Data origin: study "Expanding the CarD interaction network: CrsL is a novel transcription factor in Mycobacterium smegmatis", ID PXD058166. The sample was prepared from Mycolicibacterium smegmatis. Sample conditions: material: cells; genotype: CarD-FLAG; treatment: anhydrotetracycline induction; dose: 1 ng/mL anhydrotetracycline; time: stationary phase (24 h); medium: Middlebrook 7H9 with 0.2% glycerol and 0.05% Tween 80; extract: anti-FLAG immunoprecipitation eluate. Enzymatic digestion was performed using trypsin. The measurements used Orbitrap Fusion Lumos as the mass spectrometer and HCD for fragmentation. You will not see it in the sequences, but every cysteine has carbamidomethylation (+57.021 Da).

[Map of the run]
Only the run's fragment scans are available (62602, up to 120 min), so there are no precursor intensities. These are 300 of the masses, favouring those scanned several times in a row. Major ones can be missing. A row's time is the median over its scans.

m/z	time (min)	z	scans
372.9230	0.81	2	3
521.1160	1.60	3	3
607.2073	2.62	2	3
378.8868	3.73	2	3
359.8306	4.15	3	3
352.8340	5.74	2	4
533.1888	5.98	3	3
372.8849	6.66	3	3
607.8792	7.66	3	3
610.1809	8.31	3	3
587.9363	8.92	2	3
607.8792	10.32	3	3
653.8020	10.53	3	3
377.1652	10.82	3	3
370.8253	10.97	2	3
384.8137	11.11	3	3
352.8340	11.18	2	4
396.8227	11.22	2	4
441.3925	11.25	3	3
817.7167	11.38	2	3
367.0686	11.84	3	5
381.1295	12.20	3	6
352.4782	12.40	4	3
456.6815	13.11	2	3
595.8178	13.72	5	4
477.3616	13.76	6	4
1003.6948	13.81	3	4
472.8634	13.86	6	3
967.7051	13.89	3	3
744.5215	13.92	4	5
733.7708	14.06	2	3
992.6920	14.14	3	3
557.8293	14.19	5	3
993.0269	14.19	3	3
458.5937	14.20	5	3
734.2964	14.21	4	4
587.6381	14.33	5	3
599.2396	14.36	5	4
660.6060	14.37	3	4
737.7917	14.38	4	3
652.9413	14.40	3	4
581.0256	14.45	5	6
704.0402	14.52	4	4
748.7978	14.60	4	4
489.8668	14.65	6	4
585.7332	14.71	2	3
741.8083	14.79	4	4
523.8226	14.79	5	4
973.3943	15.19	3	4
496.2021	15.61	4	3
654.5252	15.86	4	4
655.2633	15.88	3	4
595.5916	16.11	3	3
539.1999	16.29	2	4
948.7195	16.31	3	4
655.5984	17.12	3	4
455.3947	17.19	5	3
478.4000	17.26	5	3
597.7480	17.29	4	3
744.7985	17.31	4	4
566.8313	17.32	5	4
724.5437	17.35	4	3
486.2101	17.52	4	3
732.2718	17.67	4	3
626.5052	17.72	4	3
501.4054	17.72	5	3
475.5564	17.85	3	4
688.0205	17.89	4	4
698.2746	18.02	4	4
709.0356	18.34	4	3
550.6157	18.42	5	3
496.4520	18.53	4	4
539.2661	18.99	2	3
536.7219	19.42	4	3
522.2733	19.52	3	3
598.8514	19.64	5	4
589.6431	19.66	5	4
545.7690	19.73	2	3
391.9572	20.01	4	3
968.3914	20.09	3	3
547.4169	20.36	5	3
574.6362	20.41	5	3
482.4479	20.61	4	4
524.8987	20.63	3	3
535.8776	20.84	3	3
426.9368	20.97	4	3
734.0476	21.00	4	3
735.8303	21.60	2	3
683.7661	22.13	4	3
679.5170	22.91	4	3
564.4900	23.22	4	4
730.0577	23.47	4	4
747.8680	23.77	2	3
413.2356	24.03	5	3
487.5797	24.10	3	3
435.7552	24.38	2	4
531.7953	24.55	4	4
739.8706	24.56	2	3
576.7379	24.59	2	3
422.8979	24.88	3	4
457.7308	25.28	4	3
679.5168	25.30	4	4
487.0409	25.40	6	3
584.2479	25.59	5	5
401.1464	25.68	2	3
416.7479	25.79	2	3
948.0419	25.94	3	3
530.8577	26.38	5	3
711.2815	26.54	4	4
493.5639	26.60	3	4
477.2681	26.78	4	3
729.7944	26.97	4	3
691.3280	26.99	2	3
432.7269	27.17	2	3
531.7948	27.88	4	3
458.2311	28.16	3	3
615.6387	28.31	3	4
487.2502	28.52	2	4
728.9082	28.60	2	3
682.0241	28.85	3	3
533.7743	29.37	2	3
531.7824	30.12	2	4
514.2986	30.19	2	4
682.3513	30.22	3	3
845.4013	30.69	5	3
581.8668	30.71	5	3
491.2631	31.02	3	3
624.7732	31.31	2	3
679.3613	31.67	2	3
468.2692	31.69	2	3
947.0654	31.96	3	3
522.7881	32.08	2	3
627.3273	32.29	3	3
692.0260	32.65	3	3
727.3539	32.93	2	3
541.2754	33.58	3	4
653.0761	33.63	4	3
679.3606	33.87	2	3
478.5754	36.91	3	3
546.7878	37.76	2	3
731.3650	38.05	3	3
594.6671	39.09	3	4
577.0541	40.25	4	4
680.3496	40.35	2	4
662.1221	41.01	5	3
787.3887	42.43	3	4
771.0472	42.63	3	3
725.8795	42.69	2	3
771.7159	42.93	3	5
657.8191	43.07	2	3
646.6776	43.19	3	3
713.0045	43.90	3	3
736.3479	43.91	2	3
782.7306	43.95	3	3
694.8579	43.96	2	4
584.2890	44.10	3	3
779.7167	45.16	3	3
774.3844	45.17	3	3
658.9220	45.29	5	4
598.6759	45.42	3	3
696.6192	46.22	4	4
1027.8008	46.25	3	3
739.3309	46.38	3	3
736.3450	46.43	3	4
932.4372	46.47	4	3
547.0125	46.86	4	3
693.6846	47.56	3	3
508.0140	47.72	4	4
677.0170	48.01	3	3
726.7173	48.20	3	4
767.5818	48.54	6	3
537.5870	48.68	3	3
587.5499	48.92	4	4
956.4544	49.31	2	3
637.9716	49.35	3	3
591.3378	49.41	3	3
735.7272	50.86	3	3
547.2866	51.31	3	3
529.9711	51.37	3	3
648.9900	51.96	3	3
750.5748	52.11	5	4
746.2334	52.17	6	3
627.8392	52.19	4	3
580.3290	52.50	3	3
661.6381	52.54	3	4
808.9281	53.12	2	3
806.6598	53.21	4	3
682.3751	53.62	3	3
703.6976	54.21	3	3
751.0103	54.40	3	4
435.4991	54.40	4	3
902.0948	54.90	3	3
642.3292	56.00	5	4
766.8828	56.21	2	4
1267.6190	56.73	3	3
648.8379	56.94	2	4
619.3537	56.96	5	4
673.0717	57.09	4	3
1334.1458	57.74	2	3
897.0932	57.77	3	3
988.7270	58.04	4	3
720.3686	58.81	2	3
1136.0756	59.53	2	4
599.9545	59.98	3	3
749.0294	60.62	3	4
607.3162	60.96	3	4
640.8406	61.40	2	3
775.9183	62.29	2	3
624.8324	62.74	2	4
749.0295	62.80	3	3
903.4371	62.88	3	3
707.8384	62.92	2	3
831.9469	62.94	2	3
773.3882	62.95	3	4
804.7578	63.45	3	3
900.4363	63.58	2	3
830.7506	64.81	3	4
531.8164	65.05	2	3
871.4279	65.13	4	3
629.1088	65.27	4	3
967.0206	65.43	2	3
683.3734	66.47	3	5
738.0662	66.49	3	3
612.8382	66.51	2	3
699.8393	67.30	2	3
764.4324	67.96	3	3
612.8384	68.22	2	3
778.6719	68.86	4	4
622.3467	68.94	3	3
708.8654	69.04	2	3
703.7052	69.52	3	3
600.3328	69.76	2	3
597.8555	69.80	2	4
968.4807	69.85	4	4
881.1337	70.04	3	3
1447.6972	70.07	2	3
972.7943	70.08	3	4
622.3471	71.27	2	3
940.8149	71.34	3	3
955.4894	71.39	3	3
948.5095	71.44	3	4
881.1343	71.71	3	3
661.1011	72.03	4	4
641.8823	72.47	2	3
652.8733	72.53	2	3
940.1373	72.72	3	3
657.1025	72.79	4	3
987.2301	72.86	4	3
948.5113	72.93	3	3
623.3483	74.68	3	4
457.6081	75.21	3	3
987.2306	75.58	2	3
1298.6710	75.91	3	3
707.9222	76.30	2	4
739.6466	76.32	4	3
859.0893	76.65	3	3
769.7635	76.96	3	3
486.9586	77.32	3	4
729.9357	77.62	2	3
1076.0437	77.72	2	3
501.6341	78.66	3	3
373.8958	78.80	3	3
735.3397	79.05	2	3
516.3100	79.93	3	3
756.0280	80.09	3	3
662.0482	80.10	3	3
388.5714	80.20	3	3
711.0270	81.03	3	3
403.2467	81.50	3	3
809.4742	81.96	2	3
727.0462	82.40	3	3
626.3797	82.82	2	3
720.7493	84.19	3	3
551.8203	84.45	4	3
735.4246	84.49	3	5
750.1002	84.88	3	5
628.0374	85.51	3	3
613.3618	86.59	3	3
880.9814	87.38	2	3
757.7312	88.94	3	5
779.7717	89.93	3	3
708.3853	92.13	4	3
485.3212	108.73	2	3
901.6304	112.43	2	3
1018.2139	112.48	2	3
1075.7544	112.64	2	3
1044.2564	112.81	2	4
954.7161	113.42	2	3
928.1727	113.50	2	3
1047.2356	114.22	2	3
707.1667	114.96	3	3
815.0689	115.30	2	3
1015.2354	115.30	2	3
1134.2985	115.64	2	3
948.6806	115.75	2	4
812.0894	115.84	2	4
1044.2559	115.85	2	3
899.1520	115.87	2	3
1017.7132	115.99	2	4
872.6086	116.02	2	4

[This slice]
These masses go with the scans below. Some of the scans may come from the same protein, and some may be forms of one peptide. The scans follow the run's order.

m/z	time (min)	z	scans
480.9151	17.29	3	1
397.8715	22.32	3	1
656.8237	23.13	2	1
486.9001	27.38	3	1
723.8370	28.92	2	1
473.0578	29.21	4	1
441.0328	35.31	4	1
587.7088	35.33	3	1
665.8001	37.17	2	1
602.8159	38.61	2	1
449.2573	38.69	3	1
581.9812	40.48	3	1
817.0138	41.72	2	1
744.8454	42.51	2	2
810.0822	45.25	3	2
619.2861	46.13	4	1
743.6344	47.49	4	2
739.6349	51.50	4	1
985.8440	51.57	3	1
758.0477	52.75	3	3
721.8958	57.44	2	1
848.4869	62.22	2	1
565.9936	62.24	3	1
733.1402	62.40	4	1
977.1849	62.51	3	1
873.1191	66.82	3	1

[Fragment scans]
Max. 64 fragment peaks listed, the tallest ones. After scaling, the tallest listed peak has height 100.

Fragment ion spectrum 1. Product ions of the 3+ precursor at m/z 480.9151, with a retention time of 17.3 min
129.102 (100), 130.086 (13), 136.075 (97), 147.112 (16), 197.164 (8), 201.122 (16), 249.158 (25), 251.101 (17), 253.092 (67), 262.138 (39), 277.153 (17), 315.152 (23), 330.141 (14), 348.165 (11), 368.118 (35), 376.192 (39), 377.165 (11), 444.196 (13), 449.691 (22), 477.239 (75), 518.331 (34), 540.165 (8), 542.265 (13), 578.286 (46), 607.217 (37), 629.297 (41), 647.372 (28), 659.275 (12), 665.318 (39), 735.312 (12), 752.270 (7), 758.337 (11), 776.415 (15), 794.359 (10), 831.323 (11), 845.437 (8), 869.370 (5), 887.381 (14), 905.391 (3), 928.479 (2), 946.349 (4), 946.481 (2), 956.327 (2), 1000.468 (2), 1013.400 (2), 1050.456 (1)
Identified fragments:
376.192	y3 +NSR
477.239	y4 +T
578.286	y5 +T
665.318	y6 +S
794.359	y7 +E
518.331	b4
647.372	b5 +E
776.415	b6 +E
905.391	y8-H2O
845.437	b7-H2O
946.481	b8-H2O
136.075	imm Y
Peptide candidates:
- KLYIEESTTNSR (confidence 99%)
Source protein: Galactofuranosyltransferase GlfT2 (glfT2, A0R628)

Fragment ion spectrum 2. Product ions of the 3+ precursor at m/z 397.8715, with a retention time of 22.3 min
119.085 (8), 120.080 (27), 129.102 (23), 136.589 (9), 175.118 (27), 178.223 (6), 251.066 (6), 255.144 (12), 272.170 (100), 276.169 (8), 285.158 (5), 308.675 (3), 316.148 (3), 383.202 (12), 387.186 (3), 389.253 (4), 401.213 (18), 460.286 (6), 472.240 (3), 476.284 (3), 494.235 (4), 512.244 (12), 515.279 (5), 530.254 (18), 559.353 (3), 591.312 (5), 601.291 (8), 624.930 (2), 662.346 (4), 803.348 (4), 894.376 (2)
Identified fragments:
175.118	y1 +R
272.170	y2 +P
136.589	y2++
401.213	y3 +E
530.254	y4 +E
601.291	y5 +A
803.348	y7 +SD
276.169	b2 +FK
389.253	b3 +L
476.284	b4 +S
591.312	b5 +D
662.346	b6 +A
255.144	y2-NH3
383.202	y3-H2O
512.244	y4-H2O
316.148	internal-LSD
387.186	internal-LSDA
120.080	imm F
Peptide candidates:
- FKLSDAEEPR (confidence 98%)
Source protein: Galactofuranosyltransferase GlfT2 (glfT2, A0R628)

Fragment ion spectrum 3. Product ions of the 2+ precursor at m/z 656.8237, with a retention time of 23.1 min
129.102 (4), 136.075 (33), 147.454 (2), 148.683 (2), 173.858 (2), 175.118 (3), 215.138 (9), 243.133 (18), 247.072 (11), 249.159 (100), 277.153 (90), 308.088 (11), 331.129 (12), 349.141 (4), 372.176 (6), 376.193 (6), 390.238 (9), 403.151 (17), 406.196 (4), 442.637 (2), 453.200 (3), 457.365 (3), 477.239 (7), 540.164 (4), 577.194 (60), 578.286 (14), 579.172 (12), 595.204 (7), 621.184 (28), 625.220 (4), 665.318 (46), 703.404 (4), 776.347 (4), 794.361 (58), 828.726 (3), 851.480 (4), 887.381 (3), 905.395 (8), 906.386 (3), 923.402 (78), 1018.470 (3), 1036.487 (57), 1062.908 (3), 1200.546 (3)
Against scan 1, the neutral mass is about 128.09 Da lighter. Recurring here: scan 1's y3, y4, y5, y6 and y7. Shifted by that mass: that scan's b4 to 390.238 (b3 here).
Identified fragments:
175.118	y1 +R
376.193	y3 +NS
477.239	y4 +T
578.286	y5 +T
665.318	y6 +S
794.361	y7 +E
923.402	y8 +E
1036.487	y9 +I
277.153	b2 +LY
390.238	b3 +I
776.347	y7-H2O
905.395	y8-H2O
453.200	y8-H2O++
1018.470	y9-H2O
249.159	a2
215.138	internal-IE-CO
243.133	internal-IE
372.176	internal-IEE
406.196	internal-YIE
136.075	imm Y
Peptide candidates:
- LYIEESTTNSR (confidence 99%)
Source protein: Galactofuranosyltransferase GlfT2 (glfT2, A0R628)

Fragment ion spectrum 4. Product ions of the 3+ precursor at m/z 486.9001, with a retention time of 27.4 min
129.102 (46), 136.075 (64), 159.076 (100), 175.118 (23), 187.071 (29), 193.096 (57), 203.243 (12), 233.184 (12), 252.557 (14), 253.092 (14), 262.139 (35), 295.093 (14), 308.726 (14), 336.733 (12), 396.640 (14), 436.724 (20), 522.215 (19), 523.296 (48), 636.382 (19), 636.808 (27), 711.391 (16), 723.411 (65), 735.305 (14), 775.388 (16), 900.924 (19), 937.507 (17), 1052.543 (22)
Identified fragments:
523.296	y4
636.382	y5 +I
723.411	y6 +S
937.507	y8 +DV
1052.543	y9 +D
636.808	y11++ +GY
187.071	b2 +DA
129.102	y1-H2O
159.076	a2
136.075	imm Y
Peptide candidates:
- DAGYDDVSIGYRK (confidence 99%)
Source protein: (2Z,6E)-farnesyl diphosphate synthase (uppS, A0R2W4)

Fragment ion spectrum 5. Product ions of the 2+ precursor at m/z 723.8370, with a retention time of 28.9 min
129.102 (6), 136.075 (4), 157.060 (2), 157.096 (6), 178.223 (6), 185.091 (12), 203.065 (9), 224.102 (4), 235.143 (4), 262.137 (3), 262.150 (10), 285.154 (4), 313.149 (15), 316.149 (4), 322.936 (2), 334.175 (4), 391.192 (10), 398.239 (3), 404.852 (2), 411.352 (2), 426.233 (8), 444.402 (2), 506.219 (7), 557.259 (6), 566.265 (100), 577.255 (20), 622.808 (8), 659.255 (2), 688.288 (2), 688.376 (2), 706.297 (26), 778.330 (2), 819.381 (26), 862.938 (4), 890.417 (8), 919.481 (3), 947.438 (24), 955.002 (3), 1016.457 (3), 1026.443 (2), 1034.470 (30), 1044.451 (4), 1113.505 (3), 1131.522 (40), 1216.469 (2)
Identified fragments:
262.150	y2 +SR
391.192	y3 +E
506.219	y4 +D
577.255	y5 +A
706.297	y6 +E
819.381	y7 +L
890.417	y8 +A
947.438	y9 +G
1034.470	y10 +S
1131.522	y11 +P
566.265	y11++
622.808	y12++ +I
203.065	b2 +SD
316.149	b3 +I
557.259	b6 +PSG
688.288	y6-H2O
1016.457	y10-H2O
1113.505	y11-H2O
157.096	internal-PS-CO
185.091	internal-PS
313.149	internal-PSGA
426.233	internal-PSGAL
Peptide candidates:
- SDIPSGALEADESR (confidence 99%)
Source protein: Galactofuranosyltransferase GlfT2 (glfT2, A0R628)

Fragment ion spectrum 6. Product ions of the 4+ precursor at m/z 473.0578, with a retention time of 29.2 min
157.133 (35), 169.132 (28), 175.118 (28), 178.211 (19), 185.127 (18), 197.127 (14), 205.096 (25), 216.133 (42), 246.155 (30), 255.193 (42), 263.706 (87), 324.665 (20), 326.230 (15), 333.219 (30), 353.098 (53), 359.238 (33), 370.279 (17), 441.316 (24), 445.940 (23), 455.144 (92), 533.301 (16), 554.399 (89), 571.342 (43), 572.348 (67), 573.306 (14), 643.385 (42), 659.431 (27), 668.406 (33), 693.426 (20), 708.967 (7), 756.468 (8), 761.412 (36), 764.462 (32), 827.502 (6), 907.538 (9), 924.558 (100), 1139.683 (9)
Identified fragments:
175.118	y1 +R
246.155	y2 +A
359.238	y3 +L
572.348	y5 +VN
643.385	y6 +A
756.468	y7 +I
827.502	y8 +A
924.558	y9 +P
1139.683	y11 +SK
668.406	y13++ +PV
445.940	y13+++
370.279	b3 +KKI
441.316	b4 +A
554.399	b5 +I
326.230	b6++ +P
659.431	b13++
708.967	b14++ +V
907.538	y9-NH3
157.133	internal-IA-CO
169.132	internal-PV-CO
185.127	internal-IA
197.127	internal-PV
216.133	internal-SK
Peptide candidates:
- KKIAIPVSKPAIAVNLAR (confidence 99%)
Source protein: Galactofuranosyltransferase GlfT2 (glfT2, A0R628)

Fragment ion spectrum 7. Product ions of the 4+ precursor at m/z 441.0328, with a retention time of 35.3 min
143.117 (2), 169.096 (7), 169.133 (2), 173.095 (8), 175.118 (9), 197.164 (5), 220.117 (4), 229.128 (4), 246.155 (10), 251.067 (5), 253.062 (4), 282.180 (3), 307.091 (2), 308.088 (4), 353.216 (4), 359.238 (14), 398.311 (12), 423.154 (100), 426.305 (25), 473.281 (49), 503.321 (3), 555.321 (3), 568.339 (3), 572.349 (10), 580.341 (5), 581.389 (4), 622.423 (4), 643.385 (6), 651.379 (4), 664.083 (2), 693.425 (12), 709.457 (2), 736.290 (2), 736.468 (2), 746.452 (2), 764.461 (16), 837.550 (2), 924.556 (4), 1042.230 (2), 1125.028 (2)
Relative to scan 6, this peptide measures about 128.10 Da lighter. Recurring here: that scan's y1, y2, y3, y5, y6 and y9. Shifted by that mass: that scan's b5 to 426.305 (b4 here).
Identified fragments:
175.118	y1 +R
246.155	y2 +A
359.238	y3 +L
473.281	y4 +N
572.349	y5 +V
643.385	y6 +A
924.556	y9 +PAI
426.305	b4
622.423	b6 +PV
709.457	b7 +S
837.550	b8 +K
503.321	b10++ +PA
229.128	y2-NH3
555.321	y5-NH3
693.425	b14-NH3++
398.311	a4
169.096	internal-PA
282.180	internal-AIP
353.216	internal-PAIA
580.341	internal-PVSKPA
Peptide candidates:
- KIAIPVSKPAIAVNLAR (confidence 99%)
Source protein: Galactofuranosyltransferase GlfT2 (glfT2, A0R628)

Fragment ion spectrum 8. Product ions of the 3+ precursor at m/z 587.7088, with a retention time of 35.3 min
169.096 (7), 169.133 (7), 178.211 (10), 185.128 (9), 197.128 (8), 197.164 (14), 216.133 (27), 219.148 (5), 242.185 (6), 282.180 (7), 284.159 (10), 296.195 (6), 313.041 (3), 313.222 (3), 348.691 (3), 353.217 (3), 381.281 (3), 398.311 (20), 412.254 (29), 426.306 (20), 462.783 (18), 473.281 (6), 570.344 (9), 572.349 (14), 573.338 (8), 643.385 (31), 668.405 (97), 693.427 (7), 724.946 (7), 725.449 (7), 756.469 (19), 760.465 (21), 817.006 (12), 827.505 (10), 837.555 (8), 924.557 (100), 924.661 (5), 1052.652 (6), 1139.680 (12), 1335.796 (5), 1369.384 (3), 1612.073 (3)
Same neutral mass as scan 7, at another charge and at about the same time. Recurring here: scan 7's b4, b8, y4, y5, y6 and y9.
Identified fragments:
473.281	y4
572.349	y5 +V
643.385	y6 +A
756.469	y7 +I
827.505	y8 +A
924.557	y9 +P
462.783	y9++
1052.652	y10 +K
1139.680	y11 +S
570.344	y11++
1335.796	y13 +PV
668.405	y13++
724.946	y14++ +I
760.465	y15++ +A
817.006	y16++ +I
242.185	b2 +KI
313.222	b3 +A
426.306	b4 +I
837.555	b8
296.195	b3-NH3
693.427	b14-NH3++
398.311	a4
169.096	internal-PA
169.133	internal-PV-CO
185.128	internal-IA
197.128	internal-PV
216.133	internal-SK
282.180	internal-AIP
284.159	internal-PVS
353.217	internal-PAIA
412.254	internal-PVSK
725.449	y14++ isotope
Peptide candidates:
- KIAIPVSKPAIAVNLAR (confidence 99%)
Source protein: Galactofuranosyltransferase GlfT2 (glfT2, A0R628)

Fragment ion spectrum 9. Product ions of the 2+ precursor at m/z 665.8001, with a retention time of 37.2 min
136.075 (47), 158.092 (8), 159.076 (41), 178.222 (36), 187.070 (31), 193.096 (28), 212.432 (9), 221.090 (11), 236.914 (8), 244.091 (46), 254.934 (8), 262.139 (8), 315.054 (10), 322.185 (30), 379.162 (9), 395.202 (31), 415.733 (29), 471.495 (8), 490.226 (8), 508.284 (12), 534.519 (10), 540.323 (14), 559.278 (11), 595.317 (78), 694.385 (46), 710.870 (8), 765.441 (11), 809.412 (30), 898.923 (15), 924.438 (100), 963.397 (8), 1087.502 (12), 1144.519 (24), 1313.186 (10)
Relative to scan 4, the neutral mass is about 128.09 Da lighter. Shared peaks include that scan's b2. Moved by the same mass: that scan's y4 to 395.202 (y3 here), y5 to 508.284 (y4 here), y6 to 595.317 (y5 here), y8 to 809.412 (y7 here), y9 to 924.438 (y8 here).
Identified fragments:
395.202	y3 +GYR
508.284	y4 +I
595.317	y5 +S
694.385	y6 +V
809.412	y7 +D
924.438	y8 +D
1087.502	y9 +Y
1144.519	y10 +G
187.070	b2 +DA
244.091	b3 +G
158.092	y1-NH3
159.076	a2
193.096	internal-GY-CO
221.090	internal-GY
136.075	imm Y
Peptide candidates:
- DAGYDDVSIGYR (confidence 99%)
Source protein: (2Z,6E)-farnesyl diphosphate synthase (uppS, A0R2W4)

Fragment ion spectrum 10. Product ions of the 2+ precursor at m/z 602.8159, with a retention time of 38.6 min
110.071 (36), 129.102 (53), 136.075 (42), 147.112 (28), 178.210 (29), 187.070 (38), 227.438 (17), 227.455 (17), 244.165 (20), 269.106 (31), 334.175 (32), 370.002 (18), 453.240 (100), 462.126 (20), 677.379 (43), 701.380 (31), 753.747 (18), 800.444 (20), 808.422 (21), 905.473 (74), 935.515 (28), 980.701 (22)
Identified fragments:
147.112	y1 +K
677.379	y6
808.422	y7 +M
905.473	y8 +P
453.240	y8++
187.070	b2 +DA
129.102	y1-H2O
Peptide candidates:
- DALPMLTSTQK (confidence 99%)
Source protein: Galactofuranosyltransferase GlfT2 (glfT2, A0R628)

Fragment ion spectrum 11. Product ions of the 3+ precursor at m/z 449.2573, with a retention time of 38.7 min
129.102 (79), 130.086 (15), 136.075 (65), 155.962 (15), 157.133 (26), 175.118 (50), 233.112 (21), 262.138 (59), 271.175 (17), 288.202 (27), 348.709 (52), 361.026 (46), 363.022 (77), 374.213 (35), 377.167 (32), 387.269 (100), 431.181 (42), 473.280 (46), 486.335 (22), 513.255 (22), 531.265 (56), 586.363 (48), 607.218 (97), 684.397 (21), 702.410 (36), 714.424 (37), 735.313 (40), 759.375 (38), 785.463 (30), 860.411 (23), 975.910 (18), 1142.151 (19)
Identified fragments:
175.118	y1 +R
288.202	y2 +L
387.269	y3 +V
486.335	y4 +V
702.410	y6 +DT
531.265	b4
759.375	b6 +LD
271.175	y2-NH3
684.397	y6-H2O
513.255	b4-H2O
Peptide candidates:
- RWSTLDTVVLR (confidence 99%)
Source protein: Galactofuranosyltransferase GlfT2 (glfT2, A0R628)

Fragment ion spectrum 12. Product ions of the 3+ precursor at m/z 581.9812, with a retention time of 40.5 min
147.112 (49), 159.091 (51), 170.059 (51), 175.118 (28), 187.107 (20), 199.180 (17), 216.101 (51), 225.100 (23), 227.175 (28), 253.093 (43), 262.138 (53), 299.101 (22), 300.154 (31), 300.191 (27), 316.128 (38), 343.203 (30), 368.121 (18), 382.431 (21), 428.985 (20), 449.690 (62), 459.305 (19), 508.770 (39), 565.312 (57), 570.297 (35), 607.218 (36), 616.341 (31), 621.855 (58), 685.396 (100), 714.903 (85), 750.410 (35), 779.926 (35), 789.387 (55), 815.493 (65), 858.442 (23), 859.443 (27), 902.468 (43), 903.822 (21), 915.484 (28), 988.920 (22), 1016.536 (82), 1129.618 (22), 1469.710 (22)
Identified fragments:
175.118	y1 +R
459.305	y4 +KVG
685.396	y6 +PE
343.203	y6++
915.484	y8 +ET
1016.536	y9 +T
508.770	y9++
1129.618	y10 +L
565.312	y10++
621.855	y11++ +L
714.903	y13++ +SV
316.128	b2 +WE
300.191	internal-SVL
159.091	imm W
Peptide candidates:
- WESVLLTETPEKVGR (confidence 99%)
Source protein: Galactofuranosyltransferase GlfT2 (glfT2, A0R628)

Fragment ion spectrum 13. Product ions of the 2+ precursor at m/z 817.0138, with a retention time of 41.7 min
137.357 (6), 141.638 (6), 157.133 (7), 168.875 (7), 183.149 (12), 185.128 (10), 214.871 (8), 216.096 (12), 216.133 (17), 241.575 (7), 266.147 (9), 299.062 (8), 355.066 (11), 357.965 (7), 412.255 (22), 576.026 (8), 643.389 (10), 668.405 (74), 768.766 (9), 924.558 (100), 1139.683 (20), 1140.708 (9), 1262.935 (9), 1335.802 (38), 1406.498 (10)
Against scan 8, this peptide measures about 128.09 Da lighter. Shared peaks include scan 8's y6, y9, y11, y13 and y13++. Moved by the same mass: scan 8's b3 to 185.128 (b2 here).
Identified fragments:
643.389	y6
924.558	y9 +PAI
1139.683	y11 +SK
1335.802	y13 +PV
668.405	y13++
185.128	b2 +IA
157.133	a2
216.133	internal-SK
412.255	internal-PVSK
Peptide candidates:
- IAIPVSKPAIAVNLAR (confidence 90%)
Source protein: Galactofuranosyltransferase GlfT2 (glfT2, A0R628)

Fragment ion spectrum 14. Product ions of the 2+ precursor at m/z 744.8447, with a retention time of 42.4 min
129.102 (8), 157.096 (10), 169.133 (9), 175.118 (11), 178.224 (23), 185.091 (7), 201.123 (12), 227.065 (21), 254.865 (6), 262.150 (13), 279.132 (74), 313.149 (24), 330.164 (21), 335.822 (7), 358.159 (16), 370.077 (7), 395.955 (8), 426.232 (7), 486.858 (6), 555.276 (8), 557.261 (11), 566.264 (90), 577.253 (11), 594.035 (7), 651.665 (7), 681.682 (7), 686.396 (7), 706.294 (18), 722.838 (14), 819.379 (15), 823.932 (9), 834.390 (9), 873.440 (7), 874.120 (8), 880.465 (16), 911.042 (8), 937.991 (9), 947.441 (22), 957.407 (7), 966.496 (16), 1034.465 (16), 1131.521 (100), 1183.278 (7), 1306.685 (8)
Relative to scan 5, the neutral mass is about 42.02 Da heavier. Shared peaks include scan 5's y2, y5, y6, y7, y9, y10, y11 and y11++. Moved by the same mass: scan 5's b3 to 358.159.
Identified fragments:
175.118	y1 +R
262.150	y2 +S
577.253	y5 +ADE
706.294	y6 +E
819.379	y7 +L
947.441	y9 +GA
1034.465	y10 +S
1131.521	y11 +P
566.264	y11++
358.159	b3 +[Acetyl]-SDI
557.261	y11-H2O++
227.065	b2-H2O
330.164	a3
157.096	internal-PS-CO
185.091	internal-PS
313.149	internal-PSGA
426.232	internal-PSGAL
555.276	internal-PSGALE
Peptide candidates:
- [Acetyl]-SDIPSGALEADESR (confidence 99%)
Source protein: Galactofuranosyltransferase GlfT2 (glfT2, A0R628)

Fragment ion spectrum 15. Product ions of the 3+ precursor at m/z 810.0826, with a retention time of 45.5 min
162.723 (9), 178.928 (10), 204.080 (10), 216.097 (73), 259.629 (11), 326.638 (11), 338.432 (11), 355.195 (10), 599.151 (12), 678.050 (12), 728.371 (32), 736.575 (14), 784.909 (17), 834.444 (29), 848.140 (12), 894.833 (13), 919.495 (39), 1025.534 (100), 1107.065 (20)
Identified fragments:
728.371	y14++
784.909	y15++ +L
834.444	y16++ +V
919.495	y18++ +AV
1025.534	y20++ +PD
1107.065	y21++ +Y
216.097	b2 +SQ
Peptide candidates:
- SQYPDAVVLPGATSLPPASDMRR (confidence 90%)
Source protein: Galactofuranosyltransferase GlfT2 (glfT2, A0R628)

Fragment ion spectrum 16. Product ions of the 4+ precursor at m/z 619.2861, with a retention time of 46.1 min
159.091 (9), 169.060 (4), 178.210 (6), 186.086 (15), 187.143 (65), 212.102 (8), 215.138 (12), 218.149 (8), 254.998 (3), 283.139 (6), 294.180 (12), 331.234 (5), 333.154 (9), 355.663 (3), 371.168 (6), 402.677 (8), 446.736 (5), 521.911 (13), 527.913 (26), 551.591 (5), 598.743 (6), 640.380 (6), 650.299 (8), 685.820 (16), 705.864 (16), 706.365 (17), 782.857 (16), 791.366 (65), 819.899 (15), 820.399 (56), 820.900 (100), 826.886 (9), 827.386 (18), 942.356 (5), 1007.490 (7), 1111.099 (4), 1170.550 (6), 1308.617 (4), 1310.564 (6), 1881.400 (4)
Identified fragments:
294.180	y2 +FK
640.380	y5 +FAK
446.736	y7++ +HD
1007.490	y8 +D
1170.550	y9 +Y
650.299	y10++ +E
685.820	y11++ +A
791.366	y13++ +PN
527.913	y13+++
826.886	y14++ +A
551.591	y14+++
186.086	b2 +AN
333.154	b3 +F
782.857	y13-NH3++
169.060	b2-NH3
283.139	internal-APN
159.091	imm W
Peptide candidates:
- ANFMWTAAPNAEYDHDFAKFK (confidence 99%)
Source protein: Galactofuranosyltransferase GlfT2 (glfT2, A0R628)

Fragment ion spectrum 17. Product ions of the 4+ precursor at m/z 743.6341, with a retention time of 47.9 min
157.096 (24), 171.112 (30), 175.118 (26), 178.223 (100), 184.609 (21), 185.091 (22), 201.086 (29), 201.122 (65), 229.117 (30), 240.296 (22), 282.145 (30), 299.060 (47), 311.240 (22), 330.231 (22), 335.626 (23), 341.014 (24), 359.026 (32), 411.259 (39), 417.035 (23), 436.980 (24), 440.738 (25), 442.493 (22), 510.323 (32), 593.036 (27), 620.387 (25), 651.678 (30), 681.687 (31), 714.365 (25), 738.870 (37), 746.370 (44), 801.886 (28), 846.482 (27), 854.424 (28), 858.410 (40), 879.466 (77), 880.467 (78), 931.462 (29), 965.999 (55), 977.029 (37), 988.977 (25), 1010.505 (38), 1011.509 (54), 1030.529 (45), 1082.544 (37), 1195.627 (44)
Identified fragments:
175.118	y1 +R
746.370	y13++
931.462	y16++ +LQE
854.424	y23+++
185.091	b2 +SP
411.259	b4 +IL
510.323	b5 +V
801.886	y14-H2O++
157.096	a2
Peptide candidates:
- SPILVGGQMLNLQEPSHLHVM[Oxidation]GEVVDR (confidence 60%)
Source protein: Galactofuranosyltransferase GlfT2 (glfT2, A0R628), if the peptide is right

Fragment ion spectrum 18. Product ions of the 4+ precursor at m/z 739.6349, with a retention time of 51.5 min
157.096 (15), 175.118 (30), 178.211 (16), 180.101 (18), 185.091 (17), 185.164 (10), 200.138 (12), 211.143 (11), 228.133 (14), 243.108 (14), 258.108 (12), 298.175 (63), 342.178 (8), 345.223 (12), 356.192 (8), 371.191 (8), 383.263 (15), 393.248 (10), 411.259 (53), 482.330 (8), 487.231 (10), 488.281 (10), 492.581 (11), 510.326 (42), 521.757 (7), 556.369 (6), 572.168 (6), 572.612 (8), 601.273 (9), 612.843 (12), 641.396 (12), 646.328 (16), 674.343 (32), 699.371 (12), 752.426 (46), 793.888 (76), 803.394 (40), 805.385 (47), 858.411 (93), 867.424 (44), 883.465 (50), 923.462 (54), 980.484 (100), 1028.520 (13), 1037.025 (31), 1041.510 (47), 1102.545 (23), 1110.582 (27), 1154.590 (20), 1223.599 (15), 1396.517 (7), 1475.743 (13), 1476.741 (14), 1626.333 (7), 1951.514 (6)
Identified fragments:
175.118	y1 +R
488.281	y4 +VVD
674.343	y6 +GE
805.385	y7 +M
1041.510	y9 +HV
1154.590	y10 +L
646.328	y11++ +H
1475.743	y13 +PS
492.581	y13+++
923.462	y16++ +LQE
980.484	y17++ +N
1037.025	y18++ +L
1102.545	y19++ +M
1223.599	y22++ +GGQ
185.091	b2 +SP
298.175	b3 +I
411.259	b4 +L
510.326	b5 +V
752.426	b8 +GGQ
883.465	b9 +M
1110.582	b11 +LN
793.888	y14-H2O++
858.411	y15-NH3++
1028.520	y18-NH3++
393.248	b4-H2O
157.096	a2
383.263	a4
482.330	a5
200.138	internal-LN-CO
211.143	internal-PI
228.133	internal-LN
243.108	internal-GGQ
258.108	internal-QE
342.178	internal-VGGQ
356.192	internal-NLQ
371.191	internal-LQE
487.231	internal-QMLN
1476.741	y13 isotope
Peptide candidates:
- SPILVGGQMLNLQEPSHLHVMGEVVDR (confidence 98%)
Source protein: Galactofuranosyltransferase GlfT2 (glfT2, A0R628)

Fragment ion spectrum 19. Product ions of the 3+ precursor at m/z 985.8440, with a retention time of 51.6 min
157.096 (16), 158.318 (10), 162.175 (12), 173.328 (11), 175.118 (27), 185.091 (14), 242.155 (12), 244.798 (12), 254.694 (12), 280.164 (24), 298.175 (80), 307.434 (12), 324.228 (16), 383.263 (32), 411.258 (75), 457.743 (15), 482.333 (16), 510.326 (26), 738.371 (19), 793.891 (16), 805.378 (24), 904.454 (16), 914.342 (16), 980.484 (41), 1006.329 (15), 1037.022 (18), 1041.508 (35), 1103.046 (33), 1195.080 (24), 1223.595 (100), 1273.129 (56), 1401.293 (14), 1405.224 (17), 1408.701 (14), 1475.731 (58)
The same neutral mass as scan 18, at another charge and at about the same time. Shared peaks include scan 18's b5, y1, y7, y9, y13, y17++, y18++ and y22++.
Identified fragments:
175.118	y1 +R
805.378	y7
904.454	y8 +V
1041.508	y9 +H
1475.731	y13
738.371	y13++
980.484	y17++
1037.022	y18++ +L
1195.080	y21++ +GQM
1223.595	y22++ +G
1273.129	y23++ +V
185.091	b2 +SP
298.175	b3 +I
411.258	b4 +L
510.326	b5 +V
793.891	y14-H2O++
280.164	b3-H2O
157.096	a2
383.263	a4
482.333	a5
324.228	internal-PIL
Peptide candidates:
- SPILVGGQMLNLQEPSHLHVMGEVVDR (confidence 90%)
Source protein: Galactofuranosyltransferase GlfT2 (glfT2, A0R628)

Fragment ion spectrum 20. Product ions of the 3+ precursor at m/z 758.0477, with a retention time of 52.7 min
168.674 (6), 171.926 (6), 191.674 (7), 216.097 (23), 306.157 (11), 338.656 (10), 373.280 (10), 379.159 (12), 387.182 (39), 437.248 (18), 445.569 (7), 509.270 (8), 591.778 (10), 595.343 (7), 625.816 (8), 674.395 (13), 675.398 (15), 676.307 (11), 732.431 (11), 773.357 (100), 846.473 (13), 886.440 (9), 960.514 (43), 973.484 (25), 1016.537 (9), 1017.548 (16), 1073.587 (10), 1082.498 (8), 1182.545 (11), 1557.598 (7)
Identified fragments:
306.157	y2 +MR
676.307	y6
338.656	y6++
773.357	y7 +P
387.182	y7++
886.440	y8 +L
216.097	b2 +SQ
379.159	b3 +Y
595.343	internal-PDAVVL
Peptide candidates:
- SQYPDAVVLPGATSLPPASDMR (confidence 90%)
Source protein: Galactofuranosyltransferase GlfT2 (glfT2, A0R628)

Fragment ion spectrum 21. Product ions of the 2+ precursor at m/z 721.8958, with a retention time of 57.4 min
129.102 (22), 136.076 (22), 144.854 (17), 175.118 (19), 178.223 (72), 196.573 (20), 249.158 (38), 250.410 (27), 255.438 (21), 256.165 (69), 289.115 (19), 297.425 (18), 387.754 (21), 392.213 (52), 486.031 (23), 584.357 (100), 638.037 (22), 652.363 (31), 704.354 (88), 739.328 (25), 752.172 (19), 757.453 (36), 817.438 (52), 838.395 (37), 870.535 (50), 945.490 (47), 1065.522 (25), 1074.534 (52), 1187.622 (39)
Identified fragments:
175.118	y1 +R
704.354	y6
817.438	y7 +L
945.490	y8 +Q
1074.534	y9 +E
1187.622	y10 +L
256.165	b3 +AAL
Peptide candidates:
- AALLEQLAEVTER (confidence 99%)
Source protein: Pyridoxine/pyridoxamine 5'-phosphate oxidase (pdxH, A0R420)

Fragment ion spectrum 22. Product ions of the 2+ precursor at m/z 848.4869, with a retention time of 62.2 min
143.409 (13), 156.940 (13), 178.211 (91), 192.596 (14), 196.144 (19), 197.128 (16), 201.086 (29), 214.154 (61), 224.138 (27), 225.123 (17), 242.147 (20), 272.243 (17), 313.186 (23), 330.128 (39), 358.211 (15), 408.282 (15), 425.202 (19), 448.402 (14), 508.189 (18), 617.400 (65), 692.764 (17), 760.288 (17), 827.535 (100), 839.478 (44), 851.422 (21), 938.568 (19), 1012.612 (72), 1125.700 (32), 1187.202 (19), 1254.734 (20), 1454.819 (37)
Identified fragments:
617.400	y5
827.535	y7 +PL
1012.612	y9 +GQ
1125.700	y10 +L
1254.734	y11 +E
1454.819	y13 +AE
242.147	b2 +QI
313.186	b3 +A
938.568	y8-NH3
224.138	b2-H2O
225.123	b2-NH3
425.202	b4-NH3
851.422	b8-H2O
214.154	a2
839.478	parent-H2O++
201.086	internal-AE
330.128	internal-AEE
358.211	internal-PLF
Peptide candidates:
- QIAEELGQPLPLFIK (confidence 99%)
Source protein: Galactofuranosyltransferase GlfT2 (glfT2, A0R628)

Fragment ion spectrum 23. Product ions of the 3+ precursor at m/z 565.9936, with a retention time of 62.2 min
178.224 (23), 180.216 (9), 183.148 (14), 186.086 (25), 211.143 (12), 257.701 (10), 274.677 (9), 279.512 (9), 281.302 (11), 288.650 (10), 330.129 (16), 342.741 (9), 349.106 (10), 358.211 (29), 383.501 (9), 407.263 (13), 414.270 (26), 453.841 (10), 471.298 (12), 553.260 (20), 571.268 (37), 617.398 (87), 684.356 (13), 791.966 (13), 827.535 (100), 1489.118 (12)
Identified fragments:
407.263	y3 +FIK
617.398	y5 +PL
827.535	y7 +PL
414.270	y7++
571.268	b5
684.356	b6 +L
553.260	b5-H2O
183.148	internal-PL-CO
186.086	internal-GQ
211.143	internal-PL
330.129	internal-AEE
358.211	internal-PLF
Peptide candidates:
- QIAEELGQPLPLFIK (confidence 90%)
Source protein: Galactofuranosyltransferase GlfT2 (glfT2, A0R628)

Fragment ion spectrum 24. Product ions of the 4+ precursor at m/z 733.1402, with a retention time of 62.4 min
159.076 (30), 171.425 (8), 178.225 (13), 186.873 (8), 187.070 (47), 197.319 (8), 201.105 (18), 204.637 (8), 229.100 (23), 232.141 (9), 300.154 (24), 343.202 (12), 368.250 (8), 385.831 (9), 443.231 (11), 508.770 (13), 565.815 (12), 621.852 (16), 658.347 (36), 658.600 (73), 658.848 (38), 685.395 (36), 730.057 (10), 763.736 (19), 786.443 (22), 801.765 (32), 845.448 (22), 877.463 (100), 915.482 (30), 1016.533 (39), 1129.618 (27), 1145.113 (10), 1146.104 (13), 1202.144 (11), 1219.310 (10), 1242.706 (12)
Compared with scan 12, this peptide measures about 1185.61 Da heavier. The peaks in common include scan 12's y6, y6++, y8, y9, y9++, y10 and y11++.
Identified fragments:
232.141	y2 +GR
685.395	y6
343.202	y6++
786.443	y7 +T
915.482	y8 +E
1016.533	y9 +T
508.770	y9++
1129.618	y10 +L
1242.706	y11 +L
621.852	y11++
730.057	y19+++
1145.113	y20++ +T
763.736	y20+++
877.463	y23+++ +PML
658.347	y23++++
187.070	b2 +DA
300.154	b3 +L
159.076	a2
201.105	internal-PM-CO
229.100	internal-PM
443.231	internal-PMLT
658.600	y23++++ isotope
658.848	y23++++ 2nd isotope
Peptide candidates:
- DALPMLTSTQKWESVLLTETPEKVGR (confidence 90%)
Source protein: Galactofuranosyltransferase GlfT2 (glfT2, A0R628)

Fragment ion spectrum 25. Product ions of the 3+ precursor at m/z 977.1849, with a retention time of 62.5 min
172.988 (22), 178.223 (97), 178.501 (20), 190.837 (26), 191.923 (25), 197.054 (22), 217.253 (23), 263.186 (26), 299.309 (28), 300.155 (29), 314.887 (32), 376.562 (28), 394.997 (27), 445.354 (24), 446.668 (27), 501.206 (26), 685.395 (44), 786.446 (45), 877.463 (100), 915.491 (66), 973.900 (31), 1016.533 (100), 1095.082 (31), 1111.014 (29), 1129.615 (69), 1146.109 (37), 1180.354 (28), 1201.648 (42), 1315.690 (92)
Same neutral mass as scan 24, in a different charge state and at about the same time. Shared peaks include scan 24's b3, y6, y7, y8, y9, y10 and y23+++.
Identified fragments:
685.395	y6
786.446	y7 +T
915.491	y8 +E
1016.533	y9 +T
1129.615	y10 +L
1201.648	y21++
1315.690	y23++ +PM
877.463	y23+++
300.155	b3 +DAL
Peptide candidates:
- DALPMLTSTQKWESVLLTETPEKVGR (confidence 90%)
Source protein: Galactofuranosyltransferase GlfT2 (glfT2, A0R628)

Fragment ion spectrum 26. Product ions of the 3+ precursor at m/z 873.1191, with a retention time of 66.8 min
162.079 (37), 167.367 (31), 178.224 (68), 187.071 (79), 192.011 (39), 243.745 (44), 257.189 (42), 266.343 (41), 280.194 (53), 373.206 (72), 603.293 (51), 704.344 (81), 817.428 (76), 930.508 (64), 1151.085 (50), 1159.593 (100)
Compared with scan 24, this peptide measures about 312.20 Da lighter. The peaks in common include scan 24's b2. Moved by the same mass: that scan's y6 to 373.206 (y3 here), y8 to 603.293 (y5 here), y9 to 704.344 (y6 here), y10 to 817.428 (y7 here), y11 to 930.508 (y8 here).
Identified fragments:
373.206	y3 +PEK
603.293	y5 +ET
704.344	y6 +T
817.428	y7 +L
930.508	y8 +L
1159.593	y20++
187.071	b2 +DA
1151.085	y20-NH3++
Peptide candidates:
- DALPMLTSTQKWESVLLTETPEK (confidence 90%)
Source protein: Galactofuranosyltransferase GlfT2 (glfT2, A0R628)

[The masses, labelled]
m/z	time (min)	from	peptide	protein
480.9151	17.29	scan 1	KLYIEESTTNSR	glfT2
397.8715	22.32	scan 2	FKLSDAEEPR	glfT2
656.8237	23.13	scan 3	LYIEESTTNSR	glfT2
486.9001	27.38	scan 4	DAGYDDVSIGYRK	uppS
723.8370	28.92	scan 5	SDIPSGALEADESR	glfT2
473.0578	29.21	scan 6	KKIAIPVSKPAIAVNLAR	glfT2
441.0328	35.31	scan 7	KIAIPVSKPAIAVNLAR	glfT2
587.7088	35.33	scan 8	KIAIPVSKPAIAVNLAR	glfT2
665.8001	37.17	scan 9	DAGYDDVSIGYR	uppS
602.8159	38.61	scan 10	DALPMLTSTQK	glfT2
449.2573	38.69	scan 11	RWSTLDTVVLR	glfT2
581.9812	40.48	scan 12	WESVLLTETPEKVGR	glfT2
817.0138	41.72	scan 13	IAIPVSKPAIAVNLAR	glfT2
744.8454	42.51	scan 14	[Acetyl]-SDIPSGALEADESR	glfT2
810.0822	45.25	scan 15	SQYPDAVVLPGATSLPPASDMRR	glfT2
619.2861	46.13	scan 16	ANFMWTAAPNAEYDHDFAKFK	glfT2
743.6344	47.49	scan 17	SPILVGGQMLNLQEPSHLHVM[Oxidation]GEVVDR (uncertain)	glfT2, if the peptide is right
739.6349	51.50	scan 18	SPILVGGQMLNLQEPSHLHVMGEVVDR	glfT2
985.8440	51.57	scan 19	SPILVGGQMLNLQEPSHLHVMGEVVDR	glfT2
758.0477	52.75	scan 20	SQYPDAVVLPGATSLPPASDMR	glfT2
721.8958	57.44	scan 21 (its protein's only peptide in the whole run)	AALLEQLAEVTER	pdxH (rests on one peptide)
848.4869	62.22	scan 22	QIAEELGQPLPLFIK	glfT2
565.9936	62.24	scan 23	QIAEELGQPLPLFIK	glfT2
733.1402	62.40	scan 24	DALPMLTSTQKWESVLLTETPEKVGR	glfT2
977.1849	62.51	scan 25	DALPMLTSTQKWESVLLTETPEKVGR	glfT2
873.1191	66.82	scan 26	DALPMLTSTQKWESVLLTETPEK	glfT2

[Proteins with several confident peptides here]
- Scans 1, 2, 3, 5, 6, 7, 8, 10, 11, 12, 13, 14, 15, 16, 18, 19, 20, 22, 23, 24, 25 and 26: 17 peptides of Galactofuranosyltransferase GlfT2 (glfT2, A0R628). These scans cover residues 2-15, 36-47, 81-91, 289-344, 367-381, 497-537 and 621-646 of its 646 residues. Scan 17 may belong here too.
- Scans 4 and 9: 2 peptides of (2Z,6E)-farnesyl diphosphate synthase (uppS, A0R2W4). These scans cover residues 48-60 of its 263 residues.